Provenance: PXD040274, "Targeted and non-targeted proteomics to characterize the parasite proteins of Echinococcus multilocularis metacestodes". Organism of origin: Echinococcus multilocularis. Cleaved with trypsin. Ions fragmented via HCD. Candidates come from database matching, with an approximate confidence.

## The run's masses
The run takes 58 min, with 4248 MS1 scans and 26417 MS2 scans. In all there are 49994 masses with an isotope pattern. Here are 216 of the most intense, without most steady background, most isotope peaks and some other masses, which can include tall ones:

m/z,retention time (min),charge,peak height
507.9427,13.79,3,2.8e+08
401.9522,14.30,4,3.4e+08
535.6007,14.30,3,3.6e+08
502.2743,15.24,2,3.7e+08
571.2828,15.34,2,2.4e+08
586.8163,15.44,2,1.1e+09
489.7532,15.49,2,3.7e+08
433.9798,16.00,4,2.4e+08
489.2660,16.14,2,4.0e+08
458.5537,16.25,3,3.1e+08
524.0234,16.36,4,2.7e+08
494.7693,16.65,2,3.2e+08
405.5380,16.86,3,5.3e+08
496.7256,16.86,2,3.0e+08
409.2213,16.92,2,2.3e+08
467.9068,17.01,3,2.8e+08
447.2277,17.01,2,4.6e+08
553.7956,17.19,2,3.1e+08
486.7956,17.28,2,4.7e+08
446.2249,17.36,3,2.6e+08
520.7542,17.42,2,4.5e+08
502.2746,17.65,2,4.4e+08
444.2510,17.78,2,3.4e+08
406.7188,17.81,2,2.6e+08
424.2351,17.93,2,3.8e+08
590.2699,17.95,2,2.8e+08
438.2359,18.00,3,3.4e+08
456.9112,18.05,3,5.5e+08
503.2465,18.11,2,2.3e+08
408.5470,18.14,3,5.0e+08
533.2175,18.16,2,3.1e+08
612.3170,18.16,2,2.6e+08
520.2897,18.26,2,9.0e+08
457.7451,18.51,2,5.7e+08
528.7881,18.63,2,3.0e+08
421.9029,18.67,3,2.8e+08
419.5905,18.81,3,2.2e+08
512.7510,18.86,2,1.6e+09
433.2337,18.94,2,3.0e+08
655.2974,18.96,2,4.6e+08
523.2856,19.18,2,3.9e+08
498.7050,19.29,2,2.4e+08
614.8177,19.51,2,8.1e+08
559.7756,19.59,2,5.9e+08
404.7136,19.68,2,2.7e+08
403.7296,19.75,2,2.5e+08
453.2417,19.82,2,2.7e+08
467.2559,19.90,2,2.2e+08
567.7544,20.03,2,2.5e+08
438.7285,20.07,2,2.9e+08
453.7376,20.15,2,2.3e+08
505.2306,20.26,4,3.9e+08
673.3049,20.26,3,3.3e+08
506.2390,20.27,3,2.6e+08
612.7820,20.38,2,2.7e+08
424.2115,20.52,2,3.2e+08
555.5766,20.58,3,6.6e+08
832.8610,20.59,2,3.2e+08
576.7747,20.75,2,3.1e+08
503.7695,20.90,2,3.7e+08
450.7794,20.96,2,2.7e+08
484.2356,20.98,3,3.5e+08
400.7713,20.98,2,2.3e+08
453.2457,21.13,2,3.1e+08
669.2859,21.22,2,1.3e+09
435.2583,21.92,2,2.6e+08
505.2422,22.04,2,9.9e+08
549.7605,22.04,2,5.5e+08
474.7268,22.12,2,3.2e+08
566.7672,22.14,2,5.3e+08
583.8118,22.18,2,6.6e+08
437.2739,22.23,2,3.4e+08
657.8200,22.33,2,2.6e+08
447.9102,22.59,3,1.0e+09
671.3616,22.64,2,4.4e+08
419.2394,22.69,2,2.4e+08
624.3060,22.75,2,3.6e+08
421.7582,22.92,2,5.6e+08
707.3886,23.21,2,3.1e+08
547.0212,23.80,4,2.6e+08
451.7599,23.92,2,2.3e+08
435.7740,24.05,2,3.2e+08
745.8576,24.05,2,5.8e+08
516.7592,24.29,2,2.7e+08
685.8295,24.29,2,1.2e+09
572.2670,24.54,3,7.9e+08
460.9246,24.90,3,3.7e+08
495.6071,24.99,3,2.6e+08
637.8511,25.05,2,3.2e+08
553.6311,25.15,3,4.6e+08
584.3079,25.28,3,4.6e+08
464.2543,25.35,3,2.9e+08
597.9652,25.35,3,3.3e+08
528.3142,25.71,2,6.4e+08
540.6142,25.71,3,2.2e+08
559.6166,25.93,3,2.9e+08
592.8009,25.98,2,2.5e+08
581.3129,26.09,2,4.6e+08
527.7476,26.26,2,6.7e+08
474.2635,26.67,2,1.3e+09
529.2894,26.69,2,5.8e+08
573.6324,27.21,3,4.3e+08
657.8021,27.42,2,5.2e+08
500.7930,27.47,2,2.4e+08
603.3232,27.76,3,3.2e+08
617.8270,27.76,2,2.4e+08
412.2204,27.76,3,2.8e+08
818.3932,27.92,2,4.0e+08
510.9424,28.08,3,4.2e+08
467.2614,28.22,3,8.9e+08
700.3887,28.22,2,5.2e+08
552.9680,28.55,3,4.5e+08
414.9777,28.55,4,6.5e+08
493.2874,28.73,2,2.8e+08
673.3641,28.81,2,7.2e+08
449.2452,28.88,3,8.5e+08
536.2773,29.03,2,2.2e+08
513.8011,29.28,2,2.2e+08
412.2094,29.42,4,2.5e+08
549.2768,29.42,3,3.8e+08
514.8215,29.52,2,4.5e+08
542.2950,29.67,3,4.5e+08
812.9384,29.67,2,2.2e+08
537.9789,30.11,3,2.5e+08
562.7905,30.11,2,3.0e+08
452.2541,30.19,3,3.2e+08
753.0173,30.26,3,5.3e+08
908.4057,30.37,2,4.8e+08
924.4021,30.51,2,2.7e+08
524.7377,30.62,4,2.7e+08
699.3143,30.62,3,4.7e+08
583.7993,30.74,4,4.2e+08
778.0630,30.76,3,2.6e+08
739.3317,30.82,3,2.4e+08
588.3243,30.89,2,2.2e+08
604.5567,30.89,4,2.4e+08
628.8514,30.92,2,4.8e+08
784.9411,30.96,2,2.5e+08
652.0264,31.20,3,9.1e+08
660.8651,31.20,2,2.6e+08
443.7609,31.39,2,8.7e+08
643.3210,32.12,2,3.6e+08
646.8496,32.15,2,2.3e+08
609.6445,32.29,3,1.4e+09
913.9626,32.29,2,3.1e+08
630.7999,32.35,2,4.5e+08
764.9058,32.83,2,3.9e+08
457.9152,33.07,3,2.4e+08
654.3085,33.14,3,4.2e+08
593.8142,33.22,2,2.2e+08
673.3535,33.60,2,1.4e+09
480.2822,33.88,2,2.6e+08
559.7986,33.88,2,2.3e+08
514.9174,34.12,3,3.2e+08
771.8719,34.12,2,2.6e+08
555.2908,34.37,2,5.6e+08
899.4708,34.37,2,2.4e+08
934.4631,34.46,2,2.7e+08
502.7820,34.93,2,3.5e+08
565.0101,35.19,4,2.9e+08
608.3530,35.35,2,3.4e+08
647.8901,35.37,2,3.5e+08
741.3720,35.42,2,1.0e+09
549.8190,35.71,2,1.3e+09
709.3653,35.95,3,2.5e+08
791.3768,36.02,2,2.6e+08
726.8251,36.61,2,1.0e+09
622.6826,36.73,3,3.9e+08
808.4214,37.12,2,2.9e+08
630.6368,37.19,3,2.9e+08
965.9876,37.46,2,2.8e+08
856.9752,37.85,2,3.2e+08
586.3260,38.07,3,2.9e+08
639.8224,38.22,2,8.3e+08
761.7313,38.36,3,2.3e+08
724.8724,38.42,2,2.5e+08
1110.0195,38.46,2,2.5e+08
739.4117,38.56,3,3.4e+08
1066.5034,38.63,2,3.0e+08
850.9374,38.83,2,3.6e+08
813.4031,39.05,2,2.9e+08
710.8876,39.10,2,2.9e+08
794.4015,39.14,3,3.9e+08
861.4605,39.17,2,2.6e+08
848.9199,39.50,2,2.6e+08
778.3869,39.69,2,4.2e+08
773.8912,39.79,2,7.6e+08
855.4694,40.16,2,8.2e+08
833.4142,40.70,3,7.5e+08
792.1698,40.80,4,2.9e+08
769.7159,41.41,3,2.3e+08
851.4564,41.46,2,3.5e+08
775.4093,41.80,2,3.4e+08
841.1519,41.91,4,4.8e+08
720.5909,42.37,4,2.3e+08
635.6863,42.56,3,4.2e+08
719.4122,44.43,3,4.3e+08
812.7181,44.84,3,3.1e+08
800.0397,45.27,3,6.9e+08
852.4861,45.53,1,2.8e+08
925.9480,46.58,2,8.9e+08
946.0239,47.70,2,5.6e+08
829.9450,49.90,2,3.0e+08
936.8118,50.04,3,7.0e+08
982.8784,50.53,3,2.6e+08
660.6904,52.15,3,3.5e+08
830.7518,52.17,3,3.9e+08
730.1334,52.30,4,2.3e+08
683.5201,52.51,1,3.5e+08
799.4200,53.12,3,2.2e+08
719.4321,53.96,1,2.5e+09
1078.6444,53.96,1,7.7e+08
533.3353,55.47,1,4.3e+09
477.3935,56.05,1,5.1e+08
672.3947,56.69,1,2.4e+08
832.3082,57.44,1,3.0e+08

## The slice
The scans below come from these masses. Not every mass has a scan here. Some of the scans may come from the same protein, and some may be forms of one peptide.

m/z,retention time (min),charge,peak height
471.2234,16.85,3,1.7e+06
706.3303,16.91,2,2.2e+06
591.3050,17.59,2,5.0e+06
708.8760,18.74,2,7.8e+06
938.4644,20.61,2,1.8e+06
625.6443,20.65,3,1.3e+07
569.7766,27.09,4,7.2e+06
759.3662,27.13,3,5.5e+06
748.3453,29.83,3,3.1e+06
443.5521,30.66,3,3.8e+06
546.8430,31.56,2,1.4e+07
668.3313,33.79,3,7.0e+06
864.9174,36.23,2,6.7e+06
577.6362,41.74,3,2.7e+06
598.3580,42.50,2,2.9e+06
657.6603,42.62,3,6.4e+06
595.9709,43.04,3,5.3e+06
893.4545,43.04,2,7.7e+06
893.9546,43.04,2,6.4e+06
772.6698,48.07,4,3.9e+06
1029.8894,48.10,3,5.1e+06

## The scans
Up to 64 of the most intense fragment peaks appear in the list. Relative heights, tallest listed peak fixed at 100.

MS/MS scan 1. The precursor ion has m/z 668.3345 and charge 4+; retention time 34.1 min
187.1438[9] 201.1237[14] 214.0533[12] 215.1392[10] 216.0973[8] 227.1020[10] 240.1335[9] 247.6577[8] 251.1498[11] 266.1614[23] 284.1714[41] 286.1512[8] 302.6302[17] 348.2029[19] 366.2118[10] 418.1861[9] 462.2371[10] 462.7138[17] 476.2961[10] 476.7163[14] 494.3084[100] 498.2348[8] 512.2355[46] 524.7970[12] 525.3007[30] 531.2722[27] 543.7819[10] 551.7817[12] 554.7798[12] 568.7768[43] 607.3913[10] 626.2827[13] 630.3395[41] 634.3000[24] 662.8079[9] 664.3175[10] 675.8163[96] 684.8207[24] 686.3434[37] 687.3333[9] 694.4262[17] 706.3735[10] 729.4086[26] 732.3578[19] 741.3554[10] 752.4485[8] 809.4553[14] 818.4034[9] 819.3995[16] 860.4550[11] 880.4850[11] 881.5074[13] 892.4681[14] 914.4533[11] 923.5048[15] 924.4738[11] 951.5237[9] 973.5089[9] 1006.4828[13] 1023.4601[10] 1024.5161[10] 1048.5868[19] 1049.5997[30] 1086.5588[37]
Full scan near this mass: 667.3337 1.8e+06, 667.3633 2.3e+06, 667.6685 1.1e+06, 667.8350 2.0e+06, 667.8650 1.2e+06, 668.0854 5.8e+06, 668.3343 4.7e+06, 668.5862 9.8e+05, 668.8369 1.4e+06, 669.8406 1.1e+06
Possible sequences:
1) VSAYHEAGHALMTLYTNDSIPLHK with an M+2 precursor	60%
2) VSAYHEAGHALMTLYTN(+0.98)DSIPLHK with an M+1 precursor	35%
Either deamidation, or the instrument picked a heavier isotope.
Peak identities for the leading candidate: internal TL-CO (187.1438), internal SI (201.1237), internal TL (215.1392), internal TN (216.0973), b3-H2O (240.1335), y4²⁺ (247.6577), internal LH (251.1498), y2-H2O (266.1614), y2 (284.1714), internal PLH (348.2029), y4-H2O (476.2961), b9²⁺ (476.7163), y4 (494.3084), b10²⁺ (512.2355), b11²⁺ (568.7768), y5 (607.3913), b12²⁺ (634.3000), b13-H2O²⁺ (675.8163), b13²⁺ (684.8207), y6 (694.4262), b14-H2O²⁺ (732.3578), y7 (809.4553), b10 (1023.4601)

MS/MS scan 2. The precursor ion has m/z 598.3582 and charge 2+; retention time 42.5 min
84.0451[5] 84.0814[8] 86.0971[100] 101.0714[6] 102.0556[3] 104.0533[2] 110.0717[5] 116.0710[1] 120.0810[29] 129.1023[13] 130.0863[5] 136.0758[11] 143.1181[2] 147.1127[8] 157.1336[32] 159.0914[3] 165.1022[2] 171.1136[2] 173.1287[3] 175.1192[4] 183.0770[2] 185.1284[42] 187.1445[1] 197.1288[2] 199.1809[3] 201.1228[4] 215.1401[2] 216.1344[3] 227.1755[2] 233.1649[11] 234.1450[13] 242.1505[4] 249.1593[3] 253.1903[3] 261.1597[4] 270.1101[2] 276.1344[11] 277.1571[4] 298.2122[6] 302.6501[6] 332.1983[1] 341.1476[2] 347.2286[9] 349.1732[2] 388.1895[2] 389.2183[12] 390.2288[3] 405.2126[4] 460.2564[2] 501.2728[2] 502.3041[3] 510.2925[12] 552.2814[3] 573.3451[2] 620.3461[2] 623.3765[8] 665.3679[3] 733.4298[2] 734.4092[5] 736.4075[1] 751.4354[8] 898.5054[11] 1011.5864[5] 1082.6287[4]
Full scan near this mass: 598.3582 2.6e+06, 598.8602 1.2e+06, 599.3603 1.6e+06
Possible sequences:
1) IALFQLYLSK	99%
Peak identities: Q-NH3 immonium (84.0451), K-NH3 immonium (84.0814), L/I immonium (86.0971), Q immonium (101.0714), F immonium (120.0810), y1-H2O (129.1023), y1-NH3 (130.0863), Y immonium (136.0758), y1 (147.1127), a2 (157.1336), internal LS-CO (173.1287), b2 (185.1284), internal LS (201.1228), y2-H2O (216.1344), internal LF-CO (233.1649), y2 (234.1450), internal QL (242.1505), internal LY-CO (249.1593), internal LF (261.1597), internal FQ (276.1344), internal LY (277.1571), b3 (298.2122), internal ALF (332.1983), y3 (347.2286), internal LFQ (389.2183), internal QLY (405.2126), internal ALFQ (460.2564), internal LFQL (502.3041), y4 (510.2925), internal FQLY (552.2814), b5 (573.3451), y5 (623.3765), y6-H2O (733.4298), y6-NH3 (734.4092), y6 (751.4354), y7 (898.5054), y8 (1011.5864), y9 (1082.6287)

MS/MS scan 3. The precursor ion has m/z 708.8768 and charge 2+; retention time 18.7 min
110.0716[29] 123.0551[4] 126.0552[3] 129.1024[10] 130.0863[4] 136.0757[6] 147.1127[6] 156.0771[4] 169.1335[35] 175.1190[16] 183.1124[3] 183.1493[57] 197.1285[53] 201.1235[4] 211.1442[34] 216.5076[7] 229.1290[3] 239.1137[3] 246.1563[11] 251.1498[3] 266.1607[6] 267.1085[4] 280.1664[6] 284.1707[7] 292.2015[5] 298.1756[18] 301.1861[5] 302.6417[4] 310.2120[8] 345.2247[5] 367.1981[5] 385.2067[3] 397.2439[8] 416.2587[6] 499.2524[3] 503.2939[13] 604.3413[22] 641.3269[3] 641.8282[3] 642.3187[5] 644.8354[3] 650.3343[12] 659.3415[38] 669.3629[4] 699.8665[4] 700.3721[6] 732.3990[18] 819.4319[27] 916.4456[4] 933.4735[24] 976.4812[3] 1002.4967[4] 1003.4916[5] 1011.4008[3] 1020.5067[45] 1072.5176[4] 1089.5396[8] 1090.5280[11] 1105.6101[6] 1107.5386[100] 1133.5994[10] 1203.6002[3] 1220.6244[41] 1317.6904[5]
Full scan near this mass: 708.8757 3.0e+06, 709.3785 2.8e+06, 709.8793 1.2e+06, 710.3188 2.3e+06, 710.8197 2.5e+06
Possible sequences:
1) VPLSSNSQTSAVAR	99%
Peak identities: a2 (169.1335), y1 (175.1190), internal LS-H2O (183.1124), internal PL-CO (183.1493), b2 (197.1285), internal LS (201.1235), internal PL (211.1442), y2-NH3 (229.1290), y2 (246.1563), internal PLS-H2O (280.1664), b3-H2O (292.2015), internal PLS (298.1756), b3 (310.2120), y3 (345.2247), internal PLSS (385.2067), b4 (397.2439), y4 (416.2587), internal PLSSN (499.2524), y5 (503.2939), y6 (604.3413), y13-H2O²⁺ (650.3343), y13²⁺ (659.3415), parent-H2O²⁺ (699.8665), parent-H2O²⁺ iso1 (700.3721), y7 (732.3990), y8 (819.4319), y9-NH3 (916.4456), y9 (933.4735), y10-H2O (1002.4967), y10-H2O iso1 (1003.4916), y10 (1020.5067), b11 (1072.5176), y11 (1107.5386), y12-NH3 (1203.6002), y12 (1220.6244)

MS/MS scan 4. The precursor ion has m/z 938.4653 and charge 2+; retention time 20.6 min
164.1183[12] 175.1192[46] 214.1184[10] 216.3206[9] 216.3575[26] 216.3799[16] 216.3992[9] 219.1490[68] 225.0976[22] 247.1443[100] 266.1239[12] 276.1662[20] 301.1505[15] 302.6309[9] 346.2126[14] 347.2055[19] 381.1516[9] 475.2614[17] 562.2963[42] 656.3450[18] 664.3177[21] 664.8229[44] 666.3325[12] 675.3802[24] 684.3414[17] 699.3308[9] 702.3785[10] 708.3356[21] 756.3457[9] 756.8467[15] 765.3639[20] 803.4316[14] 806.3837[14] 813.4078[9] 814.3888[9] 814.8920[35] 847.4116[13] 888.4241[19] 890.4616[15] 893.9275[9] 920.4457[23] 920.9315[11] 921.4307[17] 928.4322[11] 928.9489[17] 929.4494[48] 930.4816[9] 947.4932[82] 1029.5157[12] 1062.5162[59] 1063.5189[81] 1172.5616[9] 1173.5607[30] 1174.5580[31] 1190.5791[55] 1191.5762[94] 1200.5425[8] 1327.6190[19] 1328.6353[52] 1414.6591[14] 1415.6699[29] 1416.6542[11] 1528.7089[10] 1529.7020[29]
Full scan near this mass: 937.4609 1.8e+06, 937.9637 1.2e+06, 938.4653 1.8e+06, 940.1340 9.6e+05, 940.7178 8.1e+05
Possible sequences:
1) VFVNSHQDGSQLSQATR with an M+2 precursor	99%
Peak identities: y1 (175.1192), internal VN (214.1184), a2 (219.1490), internal SH (225.0976), b2 (247.1443), internal HQ (266.1239), y2 (276.1662), internal VNS (301.1505), b3 (346.2126), y3 (347.2055), internal HQD (381.1516), y4 (475.2614), y5 (562.2963), y12²⁺ (664.3177), y12²⁺ iso1 (664.8229), b6-H2O (666.3325), y6 (675.3802), b6 (684.3414), y13-NH3²⁺ (699.3308), y14-NH3²⁺ (756.3457), y14-NH3²⁺ iso1 (756.8467), y7 (803.4316), y15²⁺ (814.3888), y15²⁺ iso1 (814.8920), y8 (890.4616), parent-NH3²⁺ (928.9489), parent-NH3²⁺ iso1 (929.4494), y9-NH3 (930.4816), y9 (947.4932), y10 (1062.5162), y10 iso1 (1063.5189), y11-H2O (1172.5616), y11-NH3 (1173.5607), y11-NH3 iso1 (1174.5580), y11 (1190.5791), y11 iso1 (1191.5762), y12 (1327.6190), y13 (1414.6591), y13 iso1 (1415.6699), y14 (1528.7089), y14 iso1 (1529.7020)

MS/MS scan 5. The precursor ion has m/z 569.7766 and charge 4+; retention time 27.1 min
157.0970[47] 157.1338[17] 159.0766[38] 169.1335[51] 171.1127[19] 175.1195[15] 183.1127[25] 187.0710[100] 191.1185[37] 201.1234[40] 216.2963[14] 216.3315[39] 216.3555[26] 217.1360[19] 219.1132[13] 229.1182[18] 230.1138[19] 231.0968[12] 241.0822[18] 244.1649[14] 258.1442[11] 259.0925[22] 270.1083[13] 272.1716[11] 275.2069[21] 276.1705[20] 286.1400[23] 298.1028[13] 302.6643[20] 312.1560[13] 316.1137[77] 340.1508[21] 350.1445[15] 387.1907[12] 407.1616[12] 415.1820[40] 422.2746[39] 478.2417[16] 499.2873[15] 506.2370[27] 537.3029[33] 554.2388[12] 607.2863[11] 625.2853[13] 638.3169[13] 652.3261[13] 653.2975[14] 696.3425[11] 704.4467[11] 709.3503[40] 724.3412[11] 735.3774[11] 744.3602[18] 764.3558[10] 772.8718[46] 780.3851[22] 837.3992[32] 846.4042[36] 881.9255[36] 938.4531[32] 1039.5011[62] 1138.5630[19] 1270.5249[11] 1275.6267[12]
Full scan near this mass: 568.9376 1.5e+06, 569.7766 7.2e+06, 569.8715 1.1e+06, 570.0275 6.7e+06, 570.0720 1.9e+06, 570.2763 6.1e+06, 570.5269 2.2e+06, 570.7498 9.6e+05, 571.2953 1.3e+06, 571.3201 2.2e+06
Possible sequences:
1) VGEEVAFGPDHVTTGAGDDFKK	99%
Peak identities: b2 (157.0970), internal TGA (230.1138), a3 (258.1442), internal GPD (270.1083), y2 (275.2069), b3 (286.1400), internal GEE-H2O (298.1028), internal GEE (316.1137), internal PDH (350.1445), b4 (415.1820), y3 (422.2746), y4 (537.3029), y12²⁺ (638.3169), y5 (652.3261), y6 (709.3503), y14²⁺ (744.3602), y15-NH3²⁺ (764.3558), y15²⁺ (772.8718), y7 (780.3851), y8 (837.3992), y16²⁺ (846.4042), y17²⁺ (881.9255), y9 (938.4531), y10 (1039.5011), y11 (1138.5630), y12 (1275.6267)

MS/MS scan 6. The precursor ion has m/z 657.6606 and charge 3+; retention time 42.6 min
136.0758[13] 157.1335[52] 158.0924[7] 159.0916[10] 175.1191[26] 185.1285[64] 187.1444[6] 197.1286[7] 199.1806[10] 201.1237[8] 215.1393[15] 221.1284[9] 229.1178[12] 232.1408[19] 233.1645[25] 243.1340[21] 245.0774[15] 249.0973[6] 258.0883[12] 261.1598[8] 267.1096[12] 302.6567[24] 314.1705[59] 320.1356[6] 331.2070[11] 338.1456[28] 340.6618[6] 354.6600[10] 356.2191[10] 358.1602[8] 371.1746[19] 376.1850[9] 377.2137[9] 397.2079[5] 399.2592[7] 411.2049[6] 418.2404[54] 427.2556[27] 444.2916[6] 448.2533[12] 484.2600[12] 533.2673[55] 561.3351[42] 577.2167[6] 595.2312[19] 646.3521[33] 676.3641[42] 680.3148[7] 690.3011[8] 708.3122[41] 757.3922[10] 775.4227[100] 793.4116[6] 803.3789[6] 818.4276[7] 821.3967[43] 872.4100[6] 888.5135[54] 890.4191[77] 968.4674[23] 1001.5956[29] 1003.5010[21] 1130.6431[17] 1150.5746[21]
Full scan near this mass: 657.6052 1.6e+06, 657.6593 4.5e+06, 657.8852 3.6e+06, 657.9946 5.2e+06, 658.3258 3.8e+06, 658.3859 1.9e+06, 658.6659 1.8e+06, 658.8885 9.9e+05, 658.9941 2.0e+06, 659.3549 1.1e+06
Possible sequences:
1) EHAPC(+57.02)LIFIDEIDSVGR	99%
Peak identities: y1-NH3 (158.0924), y1 (175.1191), internal ID-CO (201.1237), internal EI-CO (215.1393), internal ID (229.1178), y2 (232.1408), internal IF-CO (233.1645), internal EI (243.1340), internal DE (245.0774), b2-H2O (249.0973), internal PC(+57.02) (258.0883), internal IF (261.1598), b2 (267.1096), b3-H2O (320.1356), y3 (331.2070), b3 (338.1456), b6²⁺ (354.6600), internal IDE (358.1602), internal PC(+57.02)L (371.1746), internal FID (376.1850), b7²⁺ (411.2049), y4 (418.2404), internal PC(+57.02)LI (484.2600), y5 (533.2673), b5-H2O (577.2167), b5 (595.2312), y6 (646.3521), a6 (680.3148), b6-H2O (690.3011), b6 (708.3122), y7-H2O (757.3922), b7-H2O (803.3789), b7 (821.3967), y8-H2O (872.4100), y8 (890.4191), b8 (968.4674), y9 (1003.5010), y10 (1150.5746)
Looks chimeric with: ALELIVDLATTR, charge 2, m/z 657.89; its peaks: b2 (185.1285), b3 (314.1705), y3 (377.2137), b4 (427.2556), y4 (448.2533), y5 (561.3351), y6 (676.3641), y8 (888.5135), y9 (1001.5956), y10 (1130.6431)

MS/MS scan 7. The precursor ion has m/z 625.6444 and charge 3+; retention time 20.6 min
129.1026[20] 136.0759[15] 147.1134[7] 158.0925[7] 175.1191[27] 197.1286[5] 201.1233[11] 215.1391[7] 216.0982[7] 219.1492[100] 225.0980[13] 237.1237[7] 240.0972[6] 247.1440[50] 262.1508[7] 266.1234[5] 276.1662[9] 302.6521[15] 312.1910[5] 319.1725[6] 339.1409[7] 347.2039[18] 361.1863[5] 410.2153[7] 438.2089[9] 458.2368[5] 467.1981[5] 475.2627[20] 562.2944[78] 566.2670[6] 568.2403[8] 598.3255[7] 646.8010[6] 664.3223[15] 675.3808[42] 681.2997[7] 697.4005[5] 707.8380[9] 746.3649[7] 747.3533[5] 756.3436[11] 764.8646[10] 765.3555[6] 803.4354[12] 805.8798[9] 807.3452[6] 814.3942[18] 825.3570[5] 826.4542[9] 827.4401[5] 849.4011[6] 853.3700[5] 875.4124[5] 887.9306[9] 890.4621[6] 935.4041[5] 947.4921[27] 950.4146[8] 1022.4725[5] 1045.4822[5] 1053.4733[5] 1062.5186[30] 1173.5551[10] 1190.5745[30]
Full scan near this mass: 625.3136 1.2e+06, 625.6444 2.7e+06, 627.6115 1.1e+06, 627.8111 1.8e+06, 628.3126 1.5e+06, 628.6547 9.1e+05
Possible sequences:
1) VFVNSHQDGSQLSQATR with an M+1 precursor	99%
Peak identities: y1-NH3 (158.0925), y1 (175.1191), internal LS (201.1233), internal SQ (216.0982), a2 (219.1492), internal SH (225.0980), b2 (247.1440), internal HQ (266.1234), y2 (276.1662), internal NSH (339.1409), y3 (347.2039), internal FVN (361.1863), internal VNSH (438.2089), y4-NH3 (458.2368), internal NSHQ (467.1981), y4 (475.2627), y5 (562.2944), y12²⁺ (664.3223), y6 (675.3808), y13²⁺ (707.8380), y14-NH3²⁺ (756.3436), y14²⁺ (764.8646), y7 (803.4354), y15-NH3²⁺ (805.8798), y15²⁺ (814.3942), y16²⁺ (887.9306), y8 (890.4621), y9 (947.4921), y10-NH3 (1045.4822), b10-H2O (1053.4733), y10 (1062.5186), y11-NH3 (1173.5551), y11 (1190.5745)

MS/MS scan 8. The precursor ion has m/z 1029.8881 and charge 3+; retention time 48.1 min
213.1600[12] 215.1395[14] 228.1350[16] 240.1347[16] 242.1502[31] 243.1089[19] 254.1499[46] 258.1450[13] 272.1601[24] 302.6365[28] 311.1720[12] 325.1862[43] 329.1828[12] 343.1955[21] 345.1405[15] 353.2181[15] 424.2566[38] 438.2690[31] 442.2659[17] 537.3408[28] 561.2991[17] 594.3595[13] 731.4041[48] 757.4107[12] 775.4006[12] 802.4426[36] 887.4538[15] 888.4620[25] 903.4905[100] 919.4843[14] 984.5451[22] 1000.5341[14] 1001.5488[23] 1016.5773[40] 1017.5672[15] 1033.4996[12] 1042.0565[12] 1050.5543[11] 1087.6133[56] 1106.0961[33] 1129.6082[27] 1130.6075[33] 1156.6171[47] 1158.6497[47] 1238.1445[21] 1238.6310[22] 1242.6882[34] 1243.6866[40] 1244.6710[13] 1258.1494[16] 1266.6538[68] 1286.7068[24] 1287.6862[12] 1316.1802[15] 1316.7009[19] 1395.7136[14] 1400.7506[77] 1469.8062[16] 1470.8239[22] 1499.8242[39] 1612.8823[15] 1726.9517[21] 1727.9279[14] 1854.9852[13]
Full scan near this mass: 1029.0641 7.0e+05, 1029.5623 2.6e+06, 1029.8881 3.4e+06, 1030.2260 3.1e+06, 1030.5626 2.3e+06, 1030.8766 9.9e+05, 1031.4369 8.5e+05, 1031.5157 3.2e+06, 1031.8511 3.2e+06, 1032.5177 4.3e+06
Possible sequences:
1) LALGTVGYTGADIQNLVNQAAITAGLREEK with an M+1 precursor	99%
Peak identities: internal LV (213.1600), internal IT (215.1395), internal NL (228.1350), internal IQ (242.1502), internal QN (243.1089), internal LGT-H2O (254.1499), y2-H2O (258.1450), internal LGT (272.1601), y5-NH3²⁺ (329.1828), internal ALGT (343.1955), internal TGAD (345.1405), b5-H2O (438.2690), b6-H2O (537.3408), y4 (561.2991), b7-H2O (594.3595), y6 (731.4041), y7 (802.4426), y8 (903.4905), y17-NH3²⁺ (919.4843), y18²⁺ (984.5451), y9 (1016.5773), y19²⁺ (1042.0565), y10 (1087.6133), y21²⁺ (1106.0961), y22²⁺ (1156.6171), y11 (1158.6497), y23²⁺ (1238.1445), y24-NH3²⁺ (1258.1494), y24²⁺ (1266.6538), y12 (1286.7068), y25²⁺ (1316.1802), y13 (1400.7506), y14 (1499.8242), y15 (1612.8823), y16 (1726.9517), y17 (1854.9852)

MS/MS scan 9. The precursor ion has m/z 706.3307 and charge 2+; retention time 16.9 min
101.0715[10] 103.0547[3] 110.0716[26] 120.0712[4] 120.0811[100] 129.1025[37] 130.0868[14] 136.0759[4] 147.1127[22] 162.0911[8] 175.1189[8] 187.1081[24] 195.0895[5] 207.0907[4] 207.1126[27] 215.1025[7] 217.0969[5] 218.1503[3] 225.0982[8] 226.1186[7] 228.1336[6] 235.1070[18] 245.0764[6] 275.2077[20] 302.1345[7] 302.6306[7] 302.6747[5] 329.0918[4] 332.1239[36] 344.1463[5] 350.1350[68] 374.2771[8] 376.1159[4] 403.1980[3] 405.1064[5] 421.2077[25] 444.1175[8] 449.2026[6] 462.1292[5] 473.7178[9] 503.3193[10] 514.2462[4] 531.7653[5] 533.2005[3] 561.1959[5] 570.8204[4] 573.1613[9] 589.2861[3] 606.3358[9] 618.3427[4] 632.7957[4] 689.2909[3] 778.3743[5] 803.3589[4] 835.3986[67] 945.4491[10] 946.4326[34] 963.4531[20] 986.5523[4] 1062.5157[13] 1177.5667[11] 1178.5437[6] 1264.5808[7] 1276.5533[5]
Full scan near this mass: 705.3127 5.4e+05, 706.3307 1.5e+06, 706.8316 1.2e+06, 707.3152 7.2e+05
Possible sequences:
1) FSDVQGC(+57.02)DEVKK	99%
Peak identities: Q immonium (101.0715), F immonium (120.0811), y1-H2O (129.1025), y1-NH3 (130.0868), y1 (147.1127), internal DV-CO (187.1081), a2 (207.1126), internal DV (215.1025), b2-H2O (217.0969), internal VQ (228.1336), b2 (235.1070), internal DE (245.0764), y2 (275.2077), internal SDV (302.1345), b3-H2O (332.1239), internal DEV (344.1463), b3 (350.1350), y3 (374.2771), internal C(+57.02)DE (405.1064), a4 (421.2077), b4 (449.2026), internal GC(+57.02)DE (462.1292), y8-NH3²⁺ (473.7178), y4 (503.3193), y9²⁺ (531.7653), y10²⁺ (589.2861), y5 (618.3427), y11²⁺ (632.7957), y6 (778.3743), y7 (835.3986), y8-H2O (945.4491), y8-NH3 (946.4326), y8 (963.4531), y9 (1062.5157), y11 (1264.5808)

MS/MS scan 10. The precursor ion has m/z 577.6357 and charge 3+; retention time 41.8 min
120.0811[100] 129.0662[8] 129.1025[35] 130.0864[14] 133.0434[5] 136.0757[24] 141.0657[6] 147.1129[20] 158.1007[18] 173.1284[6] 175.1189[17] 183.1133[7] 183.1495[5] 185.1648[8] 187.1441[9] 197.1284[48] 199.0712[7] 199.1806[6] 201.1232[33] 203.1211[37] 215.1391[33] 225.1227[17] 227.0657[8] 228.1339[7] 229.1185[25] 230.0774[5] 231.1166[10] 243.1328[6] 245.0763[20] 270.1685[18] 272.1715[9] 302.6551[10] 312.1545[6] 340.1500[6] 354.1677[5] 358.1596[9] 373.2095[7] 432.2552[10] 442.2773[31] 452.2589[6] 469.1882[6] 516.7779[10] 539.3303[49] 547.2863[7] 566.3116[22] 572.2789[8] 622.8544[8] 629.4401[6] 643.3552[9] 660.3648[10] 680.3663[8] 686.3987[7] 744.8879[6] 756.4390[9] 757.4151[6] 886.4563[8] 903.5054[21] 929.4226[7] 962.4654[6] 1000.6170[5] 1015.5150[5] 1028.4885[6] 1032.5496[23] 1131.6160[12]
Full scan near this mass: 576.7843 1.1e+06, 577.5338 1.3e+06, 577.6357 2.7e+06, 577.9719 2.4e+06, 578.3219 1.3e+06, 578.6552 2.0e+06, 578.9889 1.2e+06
Possible sequences:
1) ELEDIVEFLRNPEK	99%
Peak identities: F immonium (120.0811), y1-H2O (129.1025), y1-NH3 (130.0864), y1 (147.1129), a2 (215.1391), b2-H2O (225.1227), b2 (243.1328), internal LED-H2O (340.1500), b3-H2O (354.1677), internal LED (358.1596), y3 (373.2095), y7²⁺ (452.2589), b4-H2O (469.1882), y8²⁺ (516.7779), y9²⁺ (566.3116), y10²⁺ (622.8544), y5 (643.3552), y11²⁺ (680.3663), y12²⁺ (744.8879), y6 (756.4390), y7 (903.5054), y8-NH3 (1015.5150), y8 (1032.5496), y9 (1131.6160)

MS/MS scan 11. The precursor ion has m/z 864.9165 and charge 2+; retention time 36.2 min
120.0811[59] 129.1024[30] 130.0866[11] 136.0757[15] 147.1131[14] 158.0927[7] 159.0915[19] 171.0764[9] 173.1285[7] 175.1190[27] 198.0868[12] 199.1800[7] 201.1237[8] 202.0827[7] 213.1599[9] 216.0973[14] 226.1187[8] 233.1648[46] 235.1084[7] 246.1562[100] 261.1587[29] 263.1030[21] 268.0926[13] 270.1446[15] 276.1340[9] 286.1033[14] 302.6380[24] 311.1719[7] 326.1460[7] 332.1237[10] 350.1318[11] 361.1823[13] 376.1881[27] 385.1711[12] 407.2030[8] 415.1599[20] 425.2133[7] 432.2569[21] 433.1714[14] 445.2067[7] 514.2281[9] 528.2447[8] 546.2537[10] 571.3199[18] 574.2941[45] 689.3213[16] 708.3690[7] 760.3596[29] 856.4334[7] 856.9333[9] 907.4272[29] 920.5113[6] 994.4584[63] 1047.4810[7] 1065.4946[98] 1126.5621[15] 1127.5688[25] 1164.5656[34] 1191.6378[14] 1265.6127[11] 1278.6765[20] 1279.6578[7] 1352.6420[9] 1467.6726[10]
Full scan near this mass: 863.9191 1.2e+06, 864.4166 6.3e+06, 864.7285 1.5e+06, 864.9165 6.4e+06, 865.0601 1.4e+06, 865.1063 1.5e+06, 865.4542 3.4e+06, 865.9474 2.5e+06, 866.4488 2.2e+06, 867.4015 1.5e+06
Possible sequences:
1) IFDSTVASFADNVDAR with an M+1 precursor	99%
Peak identities: F immonium (120.0811), y1-NH3 (158.0927), internal TV-CO (173.1285), y1 (175.1190), internal TV (201.1237), a2 (233.1648), internal SF (235.1084), y2 (246.1562), b2 (261.1587), internal FD (263.1030), internal FDS-H2O (332.1237), internal FDS (350.1318), y3 (361.1823), b3 (376.1881), b4-H2O (445.2067), b5-H2O (546.2537), y5 (574.2941), y6 (689.3213), y7 (760.3596), y8 (907.4272), y9 (994.4584), y10-H2O (1047.4810), y10 (1065.4946), y11 (1164.5656), y12 (1265.6127), y13 (1352.6420), y14 (1467.6726)

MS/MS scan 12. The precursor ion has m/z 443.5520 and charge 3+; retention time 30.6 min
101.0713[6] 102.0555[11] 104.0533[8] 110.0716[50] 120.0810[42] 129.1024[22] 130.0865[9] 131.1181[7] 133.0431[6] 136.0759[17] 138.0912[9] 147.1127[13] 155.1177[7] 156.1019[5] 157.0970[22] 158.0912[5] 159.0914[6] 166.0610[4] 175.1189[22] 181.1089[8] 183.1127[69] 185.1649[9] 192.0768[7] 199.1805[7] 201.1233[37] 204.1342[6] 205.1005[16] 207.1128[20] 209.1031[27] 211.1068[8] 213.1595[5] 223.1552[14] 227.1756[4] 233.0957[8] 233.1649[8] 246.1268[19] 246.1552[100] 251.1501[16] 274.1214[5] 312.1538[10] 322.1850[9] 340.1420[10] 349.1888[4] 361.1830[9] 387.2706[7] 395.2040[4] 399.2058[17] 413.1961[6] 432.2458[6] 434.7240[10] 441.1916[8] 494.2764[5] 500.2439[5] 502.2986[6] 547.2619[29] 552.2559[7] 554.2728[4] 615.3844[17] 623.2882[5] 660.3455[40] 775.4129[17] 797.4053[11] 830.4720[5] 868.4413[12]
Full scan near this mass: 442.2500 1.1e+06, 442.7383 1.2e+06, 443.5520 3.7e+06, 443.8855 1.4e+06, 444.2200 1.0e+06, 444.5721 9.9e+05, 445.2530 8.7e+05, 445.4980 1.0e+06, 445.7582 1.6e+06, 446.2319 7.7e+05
Possible sequences:
1) EVTMAHLWDAR	99%
Peak identities: a1 (102.0555), M immonium (104.0533), H immonium (110.0716), y1-NH3 (158.0912), W immonium (159.0914), y1 (175.1189), internal AH-CO (181.1089), a2 (201.1233), internal TM-CO (205.1005), internal AH (209.1031), b2-H2O (211.1068), internal HL-CO (223.1552), internal TM (233.0957), y2 (246.1552), internal HL (251.1501), b3-H2O (312.1538), internal AHL (322.1850), internal MAH (340.1420), y3 (361.1830), y6²⁺ (399.2058), y7²⁺ (434.7240), internal TMAH (441.1916), y8²⁺ (500.2439), y4 (547.2619), internal HLWD (552.2559), y5 (660.3455), y6 (797.4053), y7 (868.4413)

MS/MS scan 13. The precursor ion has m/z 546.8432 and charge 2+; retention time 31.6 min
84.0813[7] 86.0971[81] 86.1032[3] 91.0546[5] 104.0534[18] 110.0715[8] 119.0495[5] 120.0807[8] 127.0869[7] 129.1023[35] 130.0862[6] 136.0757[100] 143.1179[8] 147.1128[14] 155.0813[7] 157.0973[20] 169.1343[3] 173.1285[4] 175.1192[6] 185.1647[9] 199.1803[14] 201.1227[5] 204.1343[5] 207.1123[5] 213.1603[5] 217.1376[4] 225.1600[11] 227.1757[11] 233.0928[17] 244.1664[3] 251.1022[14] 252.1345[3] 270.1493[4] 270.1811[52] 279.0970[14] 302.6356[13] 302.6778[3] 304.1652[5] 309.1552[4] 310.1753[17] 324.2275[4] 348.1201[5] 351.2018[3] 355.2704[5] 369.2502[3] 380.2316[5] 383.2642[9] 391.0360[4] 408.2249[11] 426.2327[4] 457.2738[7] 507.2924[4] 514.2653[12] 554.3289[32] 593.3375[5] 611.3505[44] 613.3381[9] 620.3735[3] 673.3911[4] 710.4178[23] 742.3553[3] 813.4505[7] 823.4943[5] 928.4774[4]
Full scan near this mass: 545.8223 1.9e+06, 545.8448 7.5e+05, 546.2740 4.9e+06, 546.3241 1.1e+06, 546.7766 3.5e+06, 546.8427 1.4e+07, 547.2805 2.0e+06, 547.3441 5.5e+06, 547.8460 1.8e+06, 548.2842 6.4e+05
Possible sequences:
1) GVLLVGPPGVGK	99%
Peak identities: K-NH3 immonium (84.0813), L/I immonium (86.0971), internal GP-CO (127.0869), a2 (129.1023), y1-NH3 (130.0862), y1 (147.1128), internal GP (155.0813), b2 (157.0973), internal VL-CO (185.1647), internal LL-CO (199.1803), y2 (204.1343), internal VL (213.1603), internal LL (227.1757), internal GPP (252.1345), b3 (270.1811), internal GPPG (309.1552), internal VGPP (351.2018), a4 (355.2704), b4 (383.2642), internal PPGVG (408.2249), y5 (457.2738), y6 (554.3289), y7 (611.3505), y8 (710.4178)
Looks chimeric with: YDSLVGFYK, charge 2, m/z 546.27; its peaks: b2 (279.0970), y2 (310.1753), y4 (514.2653), y5 (613.3381), y7 (813.4505), y8 (928.4774)

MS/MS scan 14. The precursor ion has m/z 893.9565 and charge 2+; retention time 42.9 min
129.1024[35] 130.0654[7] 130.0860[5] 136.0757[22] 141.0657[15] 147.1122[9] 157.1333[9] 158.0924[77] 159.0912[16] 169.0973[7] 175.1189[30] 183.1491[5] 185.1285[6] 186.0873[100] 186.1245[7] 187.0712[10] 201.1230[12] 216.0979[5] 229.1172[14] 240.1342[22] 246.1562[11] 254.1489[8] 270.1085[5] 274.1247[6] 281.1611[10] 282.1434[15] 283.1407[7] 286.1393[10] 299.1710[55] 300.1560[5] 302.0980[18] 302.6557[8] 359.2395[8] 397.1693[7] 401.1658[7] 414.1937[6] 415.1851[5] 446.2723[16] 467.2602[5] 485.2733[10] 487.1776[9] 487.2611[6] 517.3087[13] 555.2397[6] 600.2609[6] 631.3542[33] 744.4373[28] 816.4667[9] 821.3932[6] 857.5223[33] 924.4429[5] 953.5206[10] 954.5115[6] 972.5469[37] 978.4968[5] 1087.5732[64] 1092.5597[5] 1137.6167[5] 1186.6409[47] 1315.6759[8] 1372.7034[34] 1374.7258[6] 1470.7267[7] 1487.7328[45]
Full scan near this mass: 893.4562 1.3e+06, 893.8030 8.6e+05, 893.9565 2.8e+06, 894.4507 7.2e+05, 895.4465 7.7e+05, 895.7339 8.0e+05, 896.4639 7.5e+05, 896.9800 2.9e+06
Possible sequences:
1) NAIDGEVDDLLNASLAR with an M+1 precursor	99%
Peak identities: internal AI-CO (157.1333), a2 (158.0924), y1 (175.1189), internal AI (185.1285), b2 (186.0873), internal GE (187.0712), internal SL (201.1230), internal ID (229.1172), y2 (246.1562), b3-H2O (281.1611), b3-NH3 (282.1434), internal IDG (286.1393), b3 (299.1710), internal AID (300.1560), internal DGE (302.0980), y3 (359.2395), b4-NH3 (397.1693), internal DGEV (401.1658), b4 (414.1937), internal IDGE (415.1851), y4 (446.2723), y5 (517.3087), b6 (600.2609), y6 (631.3542), y7 (744.4373), y8 (857.5223), y9 (972.5469), y10 (1087.5732), y11 (1186.6409), y12 (1315.6759), y13 (1372.7034), y14 (1487.7328)

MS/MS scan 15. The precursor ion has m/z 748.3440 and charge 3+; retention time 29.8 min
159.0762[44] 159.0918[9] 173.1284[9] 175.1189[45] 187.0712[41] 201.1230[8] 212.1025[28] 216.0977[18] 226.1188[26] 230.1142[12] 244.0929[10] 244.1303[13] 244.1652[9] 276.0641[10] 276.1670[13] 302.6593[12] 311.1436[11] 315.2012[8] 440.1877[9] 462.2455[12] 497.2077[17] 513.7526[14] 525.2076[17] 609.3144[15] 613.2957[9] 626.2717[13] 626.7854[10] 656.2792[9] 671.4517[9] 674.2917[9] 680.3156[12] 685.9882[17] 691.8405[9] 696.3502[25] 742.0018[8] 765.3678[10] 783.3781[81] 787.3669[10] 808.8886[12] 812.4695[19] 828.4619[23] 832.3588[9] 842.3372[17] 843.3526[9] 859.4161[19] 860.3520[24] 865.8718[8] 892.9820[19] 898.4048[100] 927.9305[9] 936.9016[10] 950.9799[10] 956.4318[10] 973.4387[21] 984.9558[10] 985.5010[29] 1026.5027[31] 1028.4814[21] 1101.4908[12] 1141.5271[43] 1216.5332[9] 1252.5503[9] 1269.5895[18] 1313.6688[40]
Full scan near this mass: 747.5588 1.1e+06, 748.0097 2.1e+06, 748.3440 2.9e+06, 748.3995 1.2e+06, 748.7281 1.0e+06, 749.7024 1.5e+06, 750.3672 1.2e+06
Possible sequences:
1) GESGGHTSFLQDKDSSFWTR with an M+1 precursor	99%
Peak identities: a2 (159.0762), W immonium (159.0918), y1 (175.1189), b2 (187.0712), internal QD-CO (216.0977), internal QD (244.0929), internal DK (244.1303), y2 (276.1670), y3 (462.2455), a6 (497.2077), y8²⁺ (513.7526), b6 (525.2076), y4 (609.3144), y10-NH3²⁺ (626.7854), y18³⁺ (685.9882), y11²⁺ (691.8405), y5 (696.3502), parent-H2O³⁺ (742.0018), y12²⁺ (765.3678), y6 (783.3781), y13²⁺ (808.8886), a9 (832.3588), b9-H2O (842.3372), y14²⁺ (859.4161), b9 (860.3520), y7 (898.4048), y15²⁺ (927.9305), b10 (973.4387), y17²⁺ (984.9558), y8 (1026.5027), y18²⁺ (1028.4814), b11 (1101.4908), y9 (1141.5271), b12 (1216.5332), y10-NH3 (1252.5503), y10 (1269.5895)

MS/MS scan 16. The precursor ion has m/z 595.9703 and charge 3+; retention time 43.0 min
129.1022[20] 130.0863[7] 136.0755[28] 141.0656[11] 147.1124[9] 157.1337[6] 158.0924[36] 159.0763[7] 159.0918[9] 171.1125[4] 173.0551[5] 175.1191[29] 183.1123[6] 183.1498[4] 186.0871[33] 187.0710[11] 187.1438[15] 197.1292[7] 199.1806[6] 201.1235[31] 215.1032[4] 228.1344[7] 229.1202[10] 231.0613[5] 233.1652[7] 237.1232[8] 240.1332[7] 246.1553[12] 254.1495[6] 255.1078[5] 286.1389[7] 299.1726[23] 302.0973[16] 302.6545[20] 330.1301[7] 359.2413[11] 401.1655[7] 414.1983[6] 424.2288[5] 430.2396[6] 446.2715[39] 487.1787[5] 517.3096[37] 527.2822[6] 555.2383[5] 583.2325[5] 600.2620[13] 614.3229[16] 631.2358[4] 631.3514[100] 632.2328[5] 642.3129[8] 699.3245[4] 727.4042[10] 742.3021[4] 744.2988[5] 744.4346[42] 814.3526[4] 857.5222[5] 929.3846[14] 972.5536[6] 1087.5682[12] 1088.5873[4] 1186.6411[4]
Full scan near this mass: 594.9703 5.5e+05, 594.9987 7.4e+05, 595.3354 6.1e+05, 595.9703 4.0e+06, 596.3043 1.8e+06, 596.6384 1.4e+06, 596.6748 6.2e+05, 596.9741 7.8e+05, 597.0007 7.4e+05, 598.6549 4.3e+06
Possible sequences:
1) NAIDGEVDDLLNASLAR	99%
Peak identities: internal AS-H2O (141.0656), a2 (158.0924), internal AS (159.0763), internal DG (173.0551), y1 (175.1191), internal SL-H2O (183.1123), b2 (186.0871), internal GE (187.0710), internal SL (201.1235), internal VD (215.1032), internal LN (228.1344), internal ID (229.1202), internal DD (231.0613), y2 (246.1553), internal IDG (286.1389), b3 (299.1726), internal DGE (302.0973), internal VDD (330.1301), y3 (359.2413), internal DGEV (401.1655), b4 (414.1983), y4 (446.2715), y5 (517.3096), b6-NH3 (583.2325), b6 (600.2620), y6-NH3 (614.3229), y6 (631.3514), b7 (699.3245), y7-NH3 (727.4042), y7 (744.4346), b8 (814.3526), y8 (857.5222), b9 (929.3846), y9 (972.5536), y10 (1087.5682), y11 (1186.6411)

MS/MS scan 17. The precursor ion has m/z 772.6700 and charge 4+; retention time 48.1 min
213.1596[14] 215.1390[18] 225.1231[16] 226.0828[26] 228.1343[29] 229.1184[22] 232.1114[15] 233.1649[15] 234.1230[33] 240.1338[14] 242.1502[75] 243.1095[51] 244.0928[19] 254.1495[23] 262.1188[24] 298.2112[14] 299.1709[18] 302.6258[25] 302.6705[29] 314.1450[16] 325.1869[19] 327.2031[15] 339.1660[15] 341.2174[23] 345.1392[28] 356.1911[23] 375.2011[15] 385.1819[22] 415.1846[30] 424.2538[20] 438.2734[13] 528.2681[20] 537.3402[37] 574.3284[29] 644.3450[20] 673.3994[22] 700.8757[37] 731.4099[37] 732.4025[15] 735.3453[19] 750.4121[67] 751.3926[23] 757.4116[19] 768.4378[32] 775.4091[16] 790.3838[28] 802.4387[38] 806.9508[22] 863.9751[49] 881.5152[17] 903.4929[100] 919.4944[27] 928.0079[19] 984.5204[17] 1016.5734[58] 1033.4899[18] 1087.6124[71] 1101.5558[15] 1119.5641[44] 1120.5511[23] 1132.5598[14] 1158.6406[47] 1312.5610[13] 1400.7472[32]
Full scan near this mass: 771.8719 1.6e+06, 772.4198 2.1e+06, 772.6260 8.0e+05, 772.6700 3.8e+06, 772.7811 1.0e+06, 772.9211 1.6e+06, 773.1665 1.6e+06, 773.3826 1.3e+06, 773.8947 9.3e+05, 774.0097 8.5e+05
Possible sequences:
1) LALGTVGYTGADIQNLVNQAAITAGLREEK with an M+1 precursor	90%
Peak identities: internal LV (213.1596), internal IT (215.1390), internal NL (228.1343), internal DI (229.1184), internal IQ (242.1502), internal QN (243.1095), internal GAD (244.0928), b3 (298.2112), internal NQA (314.1450), internal NLV (327.2031), internal TGAD (345.1392), internal IQN (356.1911), internal NQAA (385.1819), b5-H2O (438.2734), b6-H2O (537.3402), y13²⁺ (700.8757), y6 (731.4099), y14²⁺ (750.4121), b8-H2O (757.4116), y7 (802.4387), y15²⁺ (806.9508), y16²⁺ (863.9751), y8 (903.4929), y17-NH3²⁺ (919.4944), y17²⁺ (928.0079), y9 (1016.5734), y10 (1087.6124), b12-H2O (1101.5558), b12 (1119.5641), y11 (1158.6406), y13 (1400.7472)

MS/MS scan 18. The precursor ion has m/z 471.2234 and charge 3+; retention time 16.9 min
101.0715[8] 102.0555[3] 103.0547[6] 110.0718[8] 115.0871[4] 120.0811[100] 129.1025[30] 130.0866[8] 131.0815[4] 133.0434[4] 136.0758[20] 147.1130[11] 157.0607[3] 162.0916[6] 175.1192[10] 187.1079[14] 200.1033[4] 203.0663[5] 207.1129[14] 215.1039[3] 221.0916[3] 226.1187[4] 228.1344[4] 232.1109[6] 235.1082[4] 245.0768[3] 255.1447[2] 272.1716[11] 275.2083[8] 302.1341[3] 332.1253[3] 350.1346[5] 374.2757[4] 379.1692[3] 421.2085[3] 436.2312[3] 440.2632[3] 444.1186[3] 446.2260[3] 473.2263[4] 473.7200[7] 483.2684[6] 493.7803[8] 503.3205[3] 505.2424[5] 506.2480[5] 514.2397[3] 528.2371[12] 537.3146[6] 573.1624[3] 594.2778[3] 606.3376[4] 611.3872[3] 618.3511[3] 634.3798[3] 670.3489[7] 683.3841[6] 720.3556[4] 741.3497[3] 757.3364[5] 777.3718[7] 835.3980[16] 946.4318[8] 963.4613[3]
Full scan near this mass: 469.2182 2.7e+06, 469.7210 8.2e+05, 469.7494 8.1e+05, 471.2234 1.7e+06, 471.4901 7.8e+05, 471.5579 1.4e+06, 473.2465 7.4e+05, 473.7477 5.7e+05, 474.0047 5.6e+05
Same neutral mass as scan 9, at another charge and at about the same time. Shared peaks include scan 9's b3, y1, y2, y3, y4, y5, y7 and y8.
Possible sequences:
1) FSDVQGC(+57.02)DEVKK	99%
Peak identities: Q immonium (101.0715), E immonium (102.0555), F immonium (120.0811), y1-H2O (129.1025), y1-NH3 (130.0866), C(cam) immonium (133.0434), y1 (147.1130), internal DV-CO (187.1079), internal SD (203.0663), a2 (207.1129), internal DV (215.1039), internal VQ (228.1344), b2 (235.1082), internal DE (245.0768), y2 (275.2083), internal SDV (302.1341), b3-H2O (332.1253), b3 (350.1346), y3 (374.2757), y8-H2O²⁺ (473.2263), y8-NH3²⁺ (473.7200), y4 (503.3205), y5 (618.3511), y7 (835.3980), y8-NH3 (946.4318), y8 (963.4613)

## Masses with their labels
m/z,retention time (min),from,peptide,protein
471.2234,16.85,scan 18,FSDVQGC(+57.02)DEVKK,ATP dependent zinc metalloprotease YME1 (A0A068YC81)
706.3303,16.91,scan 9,FSDVQGC(+57.02)DEVKK,ATP dependent zinc metalloprotease YME1 (A0A068YC81)
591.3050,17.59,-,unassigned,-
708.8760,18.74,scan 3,VPLSSNSQTSAVAR,ATP dependent zinc metalloprotease YME1 (A0A068YC81)
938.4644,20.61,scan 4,VFVNSHQDGSQLSQATR with an M+2 precursor,ATP dependent zinc metalloprotease YME1 (A0A068YC81)
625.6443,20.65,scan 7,VFVNSHQDGSQLSQATR with an M+1 precursor,ATP dependent zinc metalloprotease YME1 (A0A068YC81)
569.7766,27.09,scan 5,VGEEVAFGPDHVTTGAGDDFKK,ATP dependent zinc metalloprotease YME1 (A0A068YC81)
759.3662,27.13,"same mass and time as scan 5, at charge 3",VGEEVAFGPDHVTTGAGDDFKK,ATP dependent zinc metalloprotease YME1 (A0A068YC81)
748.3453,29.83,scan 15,GESGGHTSFLQDKDSSFWTR with an M+1 precursor,ATP dependent zinc metalloprotease YME1 (A0A068YC81)
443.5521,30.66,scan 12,EVTMAHLWDAR,ATP dependent zinc metalloprotease YME1 (A0A068YC81)
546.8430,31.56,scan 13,GVLLVGPPGVGK,ATP dependent zinc metalloprotease YME1 (A0A068YC81)
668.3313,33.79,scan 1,VSAYHEAGHALMTLYTNDSIPLHK with an M+2 precursor (uncertain),ATP dependent zinc metalloprotease YME1 (A0A068YC81)
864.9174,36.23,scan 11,IFDSTVASFADNVDAR with an M+1 precursor,ATP dependent zinc metalloprotease YME1 (A0A068YC81)
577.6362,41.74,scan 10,ELEDIVEFLRNPEK,ATP dependent zinc metalloprotease YME1 (A0A068YC81)
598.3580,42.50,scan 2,IALFQLYLSK,ATP dependent zinc metalloprotease YME1 (A0A068YC81)
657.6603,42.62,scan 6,EHAPC(+57.02)LIFIDEIDSVGR,ATP dependent zinc metalloprotease YME1 (A0A068YC81)
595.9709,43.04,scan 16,NAIDGEVDDLLNASLAR,ATP dependent zinc metalloprotease YME1 (A0A068YC81)
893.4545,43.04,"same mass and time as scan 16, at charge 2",NAIDGEVDDLLNASLAR,ATP dependent zinc metalloprotease YME1 (A0A068YC81)
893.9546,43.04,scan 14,NAIDGEVDDLLNASLAR with an M+1 precursor,ATP dependent zinc metalloprotease YME1 (A0A068YC81)
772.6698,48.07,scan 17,LALGTVGYTGADIQNLVNQAAITAGLREEK with an M+1 precursor,ATP dependent zinc metalloprotease YME1 (A0A068YC81)
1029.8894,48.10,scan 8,LALGTVGYTGADIQNLVNQAAITAGLREEK with an M+1 precursor,ATP dependent zinc metalloprotease YME1 (A0A068YC81)

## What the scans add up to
- Scans 1, 2, 3, 4, 5, 6, 7, 8, 9, 10, 11, 12, 13, 14, 15, 16, 17 and 18: 14 peptides of ATP dependent zinc metalloprotease YME1 (EmuJ_000847400, A0A068YC81). These scans cover residues 155-196, 207-218, 262-278, 346-355, 367-407, 427-450, 457-476, 491-512, 534-567 and 624-637 of its 649 residues.